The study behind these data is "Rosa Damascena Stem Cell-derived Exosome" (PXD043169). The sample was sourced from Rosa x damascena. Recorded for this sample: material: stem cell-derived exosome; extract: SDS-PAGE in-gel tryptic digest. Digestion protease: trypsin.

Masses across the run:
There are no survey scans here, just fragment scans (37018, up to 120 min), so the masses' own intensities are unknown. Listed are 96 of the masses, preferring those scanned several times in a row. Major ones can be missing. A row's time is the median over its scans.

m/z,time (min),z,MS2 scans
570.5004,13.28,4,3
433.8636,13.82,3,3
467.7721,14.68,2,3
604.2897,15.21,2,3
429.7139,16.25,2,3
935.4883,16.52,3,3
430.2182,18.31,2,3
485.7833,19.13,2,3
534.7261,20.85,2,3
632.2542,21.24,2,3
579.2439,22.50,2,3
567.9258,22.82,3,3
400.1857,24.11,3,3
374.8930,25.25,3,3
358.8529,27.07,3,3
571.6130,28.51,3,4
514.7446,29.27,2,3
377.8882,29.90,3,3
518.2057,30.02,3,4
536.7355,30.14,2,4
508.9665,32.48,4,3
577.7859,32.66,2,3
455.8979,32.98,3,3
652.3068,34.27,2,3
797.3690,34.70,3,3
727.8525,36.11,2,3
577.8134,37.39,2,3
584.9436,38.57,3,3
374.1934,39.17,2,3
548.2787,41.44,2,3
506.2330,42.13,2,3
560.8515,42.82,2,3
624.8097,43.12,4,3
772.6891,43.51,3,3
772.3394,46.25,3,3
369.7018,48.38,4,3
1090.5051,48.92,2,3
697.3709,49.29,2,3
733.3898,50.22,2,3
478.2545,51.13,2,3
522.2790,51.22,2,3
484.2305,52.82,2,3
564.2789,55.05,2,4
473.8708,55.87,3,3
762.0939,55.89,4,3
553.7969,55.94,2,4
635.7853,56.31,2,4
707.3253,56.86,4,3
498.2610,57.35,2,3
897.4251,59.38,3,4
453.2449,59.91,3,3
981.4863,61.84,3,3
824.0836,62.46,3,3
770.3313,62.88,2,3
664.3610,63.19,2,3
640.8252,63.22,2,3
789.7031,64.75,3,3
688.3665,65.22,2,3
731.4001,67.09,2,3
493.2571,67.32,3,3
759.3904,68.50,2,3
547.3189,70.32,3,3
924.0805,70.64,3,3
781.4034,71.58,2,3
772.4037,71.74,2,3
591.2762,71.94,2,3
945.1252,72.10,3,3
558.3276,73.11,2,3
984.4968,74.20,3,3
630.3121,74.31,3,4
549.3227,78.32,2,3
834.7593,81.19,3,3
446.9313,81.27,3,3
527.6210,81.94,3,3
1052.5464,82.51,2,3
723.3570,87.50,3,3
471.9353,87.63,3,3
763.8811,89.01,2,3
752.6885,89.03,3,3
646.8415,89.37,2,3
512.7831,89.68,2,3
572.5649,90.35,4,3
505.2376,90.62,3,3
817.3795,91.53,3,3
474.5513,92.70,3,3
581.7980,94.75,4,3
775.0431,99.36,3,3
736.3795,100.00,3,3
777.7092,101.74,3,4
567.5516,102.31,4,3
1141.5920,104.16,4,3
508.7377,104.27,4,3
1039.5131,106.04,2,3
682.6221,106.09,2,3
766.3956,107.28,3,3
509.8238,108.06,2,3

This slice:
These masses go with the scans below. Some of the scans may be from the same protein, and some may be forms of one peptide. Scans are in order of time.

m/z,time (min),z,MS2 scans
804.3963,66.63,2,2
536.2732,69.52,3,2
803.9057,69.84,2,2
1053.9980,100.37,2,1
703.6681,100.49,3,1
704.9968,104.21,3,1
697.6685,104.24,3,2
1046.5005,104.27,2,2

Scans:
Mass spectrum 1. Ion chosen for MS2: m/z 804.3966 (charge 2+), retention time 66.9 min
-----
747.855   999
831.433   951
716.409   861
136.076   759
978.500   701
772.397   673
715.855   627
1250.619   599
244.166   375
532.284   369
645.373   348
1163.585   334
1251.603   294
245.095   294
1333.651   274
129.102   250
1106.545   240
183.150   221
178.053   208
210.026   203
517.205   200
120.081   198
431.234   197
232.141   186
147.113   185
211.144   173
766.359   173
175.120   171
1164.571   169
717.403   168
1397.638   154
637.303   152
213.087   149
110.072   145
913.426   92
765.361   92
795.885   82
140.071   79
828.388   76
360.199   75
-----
Possible identities:
- LPM[+15.9949]SGQFN[+0.9840]AITAQGR (0.99)
What each peak is: 175.120: y(1)+, 232.141: y(2)+, 360.199: y(3)+, 431.234: y(4)+, 532.284: y(5)+, 645.373: y(6)+, 716.409: y(7)+, 831.433: y(8)+, 978.500: y(9)+, 1106.545: y(10)+, 1163.585: y(11)+, 1250.619: y(12)+, 1397.638: y(13)+, 747.855: y(14)++, 211.144: b(2)+, 1333.651: y(13)-CH4SO+, 715.855: y(14)-CH4SO++, 828.388: b(8)-CH4SO+, 183.150: a(2)+, 772.397: precursor-CH4SO++, 795.885: precursor-NH3++, 245.095: internal-PM[+15.9949], 517.205: internal-PM[+15.9949]SGQ, 120.081: imm F

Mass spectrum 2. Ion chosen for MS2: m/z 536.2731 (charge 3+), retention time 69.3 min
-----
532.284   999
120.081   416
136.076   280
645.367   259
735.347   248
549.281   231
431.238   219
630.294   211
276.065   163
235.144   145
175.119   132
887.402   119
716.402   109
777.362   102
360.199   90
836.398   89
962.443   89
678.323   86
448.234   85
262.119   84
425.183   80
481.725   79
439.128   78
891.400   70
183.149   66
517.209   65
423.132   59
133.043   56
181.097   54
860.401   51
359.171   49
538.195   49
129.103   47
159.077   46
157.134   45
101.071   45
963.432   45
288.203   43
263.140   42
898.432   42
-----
Against scan 1, this peptide measures about 0.98 Da lighter. Shared peaks include that scan's y(1)+, y(3)+, y(4)+, y(5)+, y(6)+ and y(7)+.
Possible identities:
- LPM[+15.9949]SGQFNAITAQGR (0.99)
What each peak is: 175.119: y(1)+, 360.199: y(3)+, 431.238: y(4)+, 532.284: y(5)+, 645.367: y(6)+, 716.402: y(7)+, 630.294: b(6)+, 777.362: b(7)+, 891.400: b(8)+, 962.443: b(9)+, 183.149: a(2)+, 262.119: internal-FN, 517.209: internal-PM[+15.9949]SGQ, 101.071: imm Q, 120.081: imm F
Likely co-fragmented peptide: VYC[+57.0215]DFSTGETC[+57.0215]IR (3+), giving 263.140: b(2)+, 288.203: y(2)+, 448.234: y(3)+, 538.195: b(4)+, 549.281: y(4)+, 678.323: y(5)+, 735.347: y(6)+, 836.398: y(7)+

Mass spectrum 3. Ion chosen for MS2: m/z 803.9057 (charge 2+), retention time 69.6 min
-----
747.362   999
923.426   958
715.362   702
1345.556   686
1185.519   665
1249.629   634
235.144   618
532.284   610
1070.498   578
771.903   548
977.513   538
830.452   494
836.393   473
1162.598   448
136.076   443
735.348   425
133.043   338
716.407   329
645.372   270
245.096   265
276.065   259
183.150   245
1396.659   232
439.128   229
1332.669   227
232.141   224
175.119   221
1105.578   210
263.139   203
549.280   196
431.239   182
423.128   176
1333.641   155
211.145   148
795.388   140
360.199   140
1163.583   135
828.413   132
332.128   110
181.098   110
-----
The same neutral mass as scan 2, at another charge and at about the same time. The peaks in common include scan 2's y(1)+, y(3)+, y(4)+, y(5)+, y(6)+ and y(7)+.
Possible identities:
- LPM[+15.9949]SGQFNAITAQGR (0.99)
What each peak is: 175.119: y(1)+, 232.141: y(2)+, 360.199: y(3)+, 431.239: y(4)+, 532.284: y(5)+, 645.372: y(6)+, 716.407: y(7)+, 830.452: y(8)+, 977.513: y(9)+, 1105.578: y(10)+, 1162.598: y(11)+, 1249.629: y(12)+, 1396.659: y(13)+, 747.362: y(14)++, 211.145: b(2)+, 1332.669: y(13)-CH4SO+, 715.362: y(14)-CH4SO++, 183.150: a(2)+, 771.903: precursor-CH4SO++, 795.388: precursor-NH3++, 245.096: internal-PM[+15.9949], 332.128: internal-PM[+15.9949]S
Likely co-fragmented peptide: VYC[+57.0215]DFSTGETC[+57.0215]IR (2+), giving 263.139: b(2)+, 549.280: y(4)+, 735.348: y(6)+, 836.393: y(7)+, 923.426: y(8)+, 1070.498: y(9)+, 1185.519: y(10)+, 1345.556: y(11)+

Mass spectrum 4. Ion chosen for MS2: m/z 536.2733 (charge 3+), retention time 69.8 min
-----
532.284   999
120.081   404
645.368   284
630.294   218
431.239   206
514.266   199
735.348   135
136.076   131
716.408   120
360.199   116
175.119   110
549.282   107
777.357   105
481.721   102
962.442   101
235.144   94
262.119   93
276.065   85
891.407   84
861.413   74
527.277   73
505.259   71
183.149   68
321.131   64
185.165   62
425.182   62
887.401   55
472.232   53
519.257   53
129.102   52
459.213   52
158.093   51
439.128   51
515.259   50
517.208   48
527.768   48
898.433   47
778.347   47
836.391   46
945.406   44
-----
The same precursor as scan 2. The peaks in common include scan 2's b(8)+, b(9)+, y(1)+, y(3)+, y(4)+, y(5)+, y(6)+ and y(7)+.
Possible identities:
- LPM[+15.9949]SGQFNAITAQGR (0.99)
What each peak is: 175.119: y(1)+, 360.199: y(3)+, 431.239: y(4)+, 532.284: y(5)+, 645.368: y(6)+, 716.408: y(7)+, 630.294: b(6)+, 777.357: b(7)+, 891.407: b(8)+, 962.442: b(9)+, 158.093: y(1)-NH3+, 514.266: y(5)-H2O+, 515.259: y(5)-NH3+, 945.406: b(9)-NH3+, 183.149: a(2)+, 262.119: internal-FN, 517.208: internal-PM[+15.9949]SGQ, 120.081: imm F

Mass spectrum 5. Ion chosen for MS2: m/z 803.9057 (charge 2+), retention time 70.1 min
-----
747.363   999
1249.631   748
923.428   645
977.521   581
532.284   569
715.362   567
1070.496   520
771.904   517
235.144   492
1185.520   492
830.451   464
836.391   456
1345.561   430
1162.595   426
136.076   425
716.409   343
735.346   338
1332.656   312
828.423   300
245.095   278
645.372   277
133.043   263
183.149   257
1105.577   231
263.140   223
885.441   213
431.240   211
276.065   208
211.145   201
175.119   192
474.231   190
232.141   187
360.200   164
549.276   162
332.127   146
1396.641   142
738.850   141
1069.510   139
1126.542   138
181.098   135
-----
The same precursor as scan 3. The peaks in common include that scan's y(6)+, y(7)+, y(8)+, y(9)+, y(10)+, y(11)+, y(12)+ and y(14)++.
Possible identities:
- LPM[+15.9949]SGQFNAITAQGR (0.99)
What each peak is: 175.119: y(1)+, 232.141: y(2)+, 360.200: y(3)+, 431.240: y(4)+, 532.284: y(5)+, 645.372: y(6)+, 716.409: y(7)+, 830.451: y(8)+, 977.521: y(9)+, 1105.577: y(10)+, 1162.595: y(11)+, 1249.631: y(12)+, 747.363: y(14)++, 211.145: b(2)+, 715.362: y(14)-CH4SO++, 738.850: y(14)-NH3++, 183.149: a(2)+, 771.904: precursor-CH4SO++, 245.095: internal-PM[+15.9949], 332.127: internal-PM[+15.9949]S
Likely co-fragmented peptide: VYC[+57.0215]DFSTGETC[+57.0215]IR (2+), giving 263.140: b(2)+, 735.346: y(6)+, 836.391: y(7)+, 923.428: y(8)+, 1070.496: y(9)+, 1185.520: y(10)+, 1345.561: y(11)+

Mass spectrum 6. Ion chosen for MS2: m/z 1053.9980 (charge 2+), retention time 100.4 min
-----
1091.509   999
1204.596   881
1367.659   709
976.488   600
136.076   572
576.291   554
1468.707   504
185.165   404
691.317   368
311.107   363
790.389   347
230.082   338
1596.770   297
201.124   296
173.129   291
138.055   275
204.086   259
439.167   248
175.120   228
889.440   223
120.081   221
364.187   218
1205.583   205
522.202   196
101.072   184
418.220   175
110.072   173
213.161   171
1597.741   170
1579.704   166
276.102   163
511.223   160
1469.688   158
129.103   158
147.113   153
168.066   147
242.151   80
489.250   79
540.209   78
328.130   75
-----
Possible identities:
- TVYM[+15.9949]QTYIDSVVDSAGWR (0.99)
What each peak is: 175.120: y(1)+, 418.220: y(3)+, 576.291: y(5)+, 691.317: y(6)+, 790.389: y(7)+, 976.488: y(9)+, 1091.509: y(10)+, 1204.596: y(11)+, 1367.659: y(12)+, 1468.707: y(13)+, 1596.770: y(14)+, 201.124: b(2)+, 364.187: b(3)+, 511.223: b(4)+, 173.129: a(2)+, 276.102: internal-M[+15.9949]Q, 311.107: internal-YM[+15.9949], 439.167: internal-YM[+15.9949]Q, 540.209: internal-YM[+15.9949]QT, 101.072: imm Q, 136.076: imm Y

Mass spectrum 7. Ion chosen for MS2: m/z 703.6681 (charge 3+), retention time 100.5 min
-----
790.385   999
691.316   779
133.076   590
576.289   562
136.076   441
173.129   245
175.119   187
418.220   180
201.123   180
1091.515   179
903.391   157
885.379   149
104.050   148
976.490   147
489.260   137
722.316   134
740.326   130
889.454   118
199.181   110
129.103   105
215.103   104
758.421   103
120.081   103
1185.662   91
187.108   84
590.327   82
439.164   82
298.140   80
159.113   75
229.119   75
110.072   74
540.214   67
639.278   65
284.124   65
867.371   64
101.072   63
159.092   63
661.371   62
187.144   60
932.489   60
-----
Possible identities:
- TVYM[+15.9949]QTYIDSVVDSAGWR selected as M+2 (0.99)
What each peak is: 175.119: y(1)+, 418.220: y(3)+, 489.260: y(4)+, 576.289: y(5)+, 691.316: y(6)+, 790.385: y(7)+, 889.454: y(8)+, 976.490: y(9)+, 1091.515: y(10)+, 201.123: b(2)+, 639.278: b(5)+, 740.326: b(6)+, 903.391: b(7)+, 722.316: b(6)-H2O+, 885.379: b(7)-H2O+, 173.129: a(2)+, 159.113: internal-SV-CO, 187.108: internal-SV, 215.103: internal-VD, 229.119: internal-ID, 439.164: internal-YM[+15.9949]Q, 540.214: internal-YM[+15.9949]QT, 101.072: imm Q, 136.076: imm Y, 159.092: imm W

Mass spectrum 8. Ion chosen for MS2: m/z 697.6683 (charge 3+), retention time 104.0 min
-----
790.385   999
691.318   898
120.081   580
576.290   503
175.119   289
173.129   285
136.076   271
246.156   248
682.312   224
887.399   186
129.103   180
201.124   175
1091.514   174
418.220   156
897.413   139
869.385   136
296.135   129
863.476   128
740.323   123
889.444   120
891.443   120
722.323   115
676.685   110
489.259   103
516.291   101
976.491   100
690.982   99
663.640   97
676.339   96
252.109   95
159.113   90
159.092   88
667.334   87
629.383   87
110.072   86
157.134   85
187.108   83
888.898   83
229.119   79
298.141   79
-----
Compared with scan 6, the neutral mass is about 16.00 Da lighter. Recurring here: scan 6's b(2)+, y(1)+, y(3)+, y(5)+, y(6)+, y(7)+, y(9)+ and y(10)+.
Possible identities:
- TVYMQTYIDSVVDSAGWR (0.99)
What each peak is: 175.119: y(1)+, 418.220: y(3)+, 489.259: y(4)+, 576.290: y(5)+, 691.318: y(6)+, 790.385: y(7)+, 976.491: y(9)+, 1091.514: y(10)+, 201.124: b(2)+, 887.399: b(7)+, 869.385: b(7)-H2O+, 173.129: a(2)+, 159.113: internal-SV-CO, 187.108: internal-SV, 229.119: internal-ID, 136.076: imm Y, 159.092: imm W

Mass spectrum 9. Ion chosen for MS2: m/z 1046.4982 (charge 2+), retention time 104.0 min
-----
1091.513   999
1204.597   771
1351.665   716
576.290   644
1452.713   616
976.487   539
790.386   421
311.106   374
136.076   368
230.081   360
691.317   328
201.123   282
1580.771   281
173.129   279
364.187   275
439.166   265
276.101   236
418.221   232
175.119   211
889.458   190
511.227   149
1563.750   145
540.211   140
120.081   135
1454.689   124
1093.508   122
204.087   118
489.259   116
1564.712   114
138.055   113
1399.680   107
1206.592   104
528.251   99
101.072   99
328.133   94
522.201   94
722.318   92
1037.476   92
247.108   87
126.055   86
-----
Possible identities:
- TVYMQTYIDSVVDSAGWR selected as M+1 (0.98)
What each peak is: 175.119: y(1)+, 418.221: y(3)+, 489.259: y(4)+, 576.290: y(5)+, 691.317: y(6)+, 790.386: y(7)+, 889.458: y(8)+, 976.487: y(9)+, 1091.513: y(10)+, 1204.597: y(11)+, 201.123: b(2)+, 364.187: b(3)+, 173.129: a(2)+, 1037.476: precursor-NH3++, 101.072: imm Q, 136.076: imm Y

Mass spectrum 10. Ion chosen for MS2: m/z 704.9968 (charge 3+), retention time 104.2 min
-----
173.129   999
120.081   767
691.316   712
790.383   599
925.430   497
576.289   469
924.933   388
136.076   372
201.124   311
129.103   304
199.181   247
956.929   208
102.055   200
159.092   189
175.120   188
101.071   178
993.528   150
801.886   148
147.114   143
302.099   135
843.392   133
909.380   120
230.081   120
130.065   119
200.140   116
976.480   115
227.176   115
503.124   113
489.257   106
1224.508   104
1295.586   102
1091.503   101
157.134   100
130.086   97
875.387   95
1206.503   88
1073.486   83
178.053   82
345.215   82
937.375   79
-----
Possible identities: unidentified

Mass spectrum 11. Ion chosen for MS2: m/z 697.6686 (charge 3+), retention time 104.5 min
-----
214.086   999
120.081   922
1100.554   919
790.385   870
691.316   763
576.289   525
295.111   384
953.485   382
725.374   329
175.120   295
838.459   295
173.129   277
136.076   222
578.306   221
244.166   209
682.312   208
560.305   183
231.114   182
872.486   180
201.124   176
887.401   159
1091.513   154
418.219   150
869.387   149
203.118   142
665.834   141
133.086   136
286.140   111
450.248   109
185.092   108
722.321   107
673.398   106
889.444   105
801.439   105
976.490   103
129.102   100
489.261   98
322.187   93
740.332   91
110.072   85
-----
The same precursor as scan 8. Shared peaks include that scan's y(1)+, y(3)+, y(4)+, y(5)+, y(6)+, y(7)+, y(9)+ and y(10)+.
Possible identities:
- TVYMQTYIDSVVDSAGWR (0.99)
What each peak is: 175.120: y(1)+, 418.219: y(3)+, 489.261: y(4)+, 576.289: y(5)+, 691.316: y(6)+, 790.385: y(7)+, 889.444: y(8)+, 976.490: y(9)+, 1091.513: y(10)+, 201.124: b(2)+, 887.401: b(7)+, 869.387: b(7)-H2O+, 173.129: a(2)+, 136.076: imm Y
Likely co-fragmented peptide: FM[+15.9949]FDLFQQFR (2+), giving 295.111: b(2)+, 322.187: y(2)+, 450.248: y(3)+, 578.306: y(4)+, 725.374: y(5)+, 838.459: y(6)+, 953.485: y(7)+, 1100.554: y(8)+

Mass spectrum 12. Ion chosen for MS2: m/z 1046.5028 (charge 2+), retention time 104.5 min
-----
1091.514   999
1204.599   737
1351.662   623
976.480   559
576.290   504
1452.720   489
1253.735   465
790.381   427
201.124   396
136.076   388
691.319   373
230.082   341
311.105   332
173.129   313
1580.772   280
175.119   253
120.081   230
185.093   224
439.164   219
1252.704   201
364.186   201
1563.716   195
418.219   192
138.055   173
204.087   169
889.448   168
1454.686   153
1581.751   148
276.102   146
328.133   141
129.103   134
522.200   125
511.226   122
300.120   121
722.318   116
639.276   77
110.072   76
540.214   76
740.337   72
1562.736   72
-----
Possible identities:
- TVYMQTYIDSVVDSAGWR selected as M+1 (0.99)
What each peak is: 175.119: y(1)+, 418.219: y(3)+, 576.290: y(5)+, 691.319: y(6)+, 790.381: y(7)+, 889.448: y(8)+, 976.480: y(9)+, 1091.514: y(10)+, 1204.599: y(11)+, 201.124: b(2)+, 364.186: b(3)+, 173.129: a(2)+, 136.076: imm Y

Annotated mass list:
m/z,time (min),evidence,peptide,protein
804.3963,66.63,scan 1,LPM[+15.9949]SGQFN[+0.9840]AITAQGR,Pectinesterase (A0A2P6PWW8)
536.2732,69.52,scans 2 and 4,LPM[+15.9949]SGQFNAITAQGR,Pectinesterase (A0A2P6PWW8)
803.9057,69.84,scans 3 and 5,LPM[+15.9949]SGQFNAITAQGR,Pectinesterase (A0A2P6PWW8)
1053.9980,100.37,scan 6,TVYM[+15.9949]QTYIDSVVDSAGWR,Pectinesterase (A0A2P6PWW8)
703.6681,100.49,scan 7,TVYM[+15.9949]QTYIDSVVDSAGWR selected as M+2,Pectinesterase (A0A2P6PWW8)
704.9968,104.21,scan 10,unlabelled,-
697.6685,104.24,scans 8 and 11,TVYMQTYIDSVVDSAGWR,Pectinesterase (A0A2P6PWW8)
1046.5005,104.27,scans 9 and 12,TVYMQTYIDSVVDSAGWR selected as M+1,Pectinesterase (A0A2P6PWW8)

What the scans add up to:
- Scans 1, 2, 3, 4, 5, 6, 7, 8, 9, 11 and 12: 2 peptides of Pectinesterase (RchiOBHm_Chr6g0294321, A0A2P6PWW8, Rosa chinensis). These scans cover residues 416-430 and 473-490 of its 560 residues.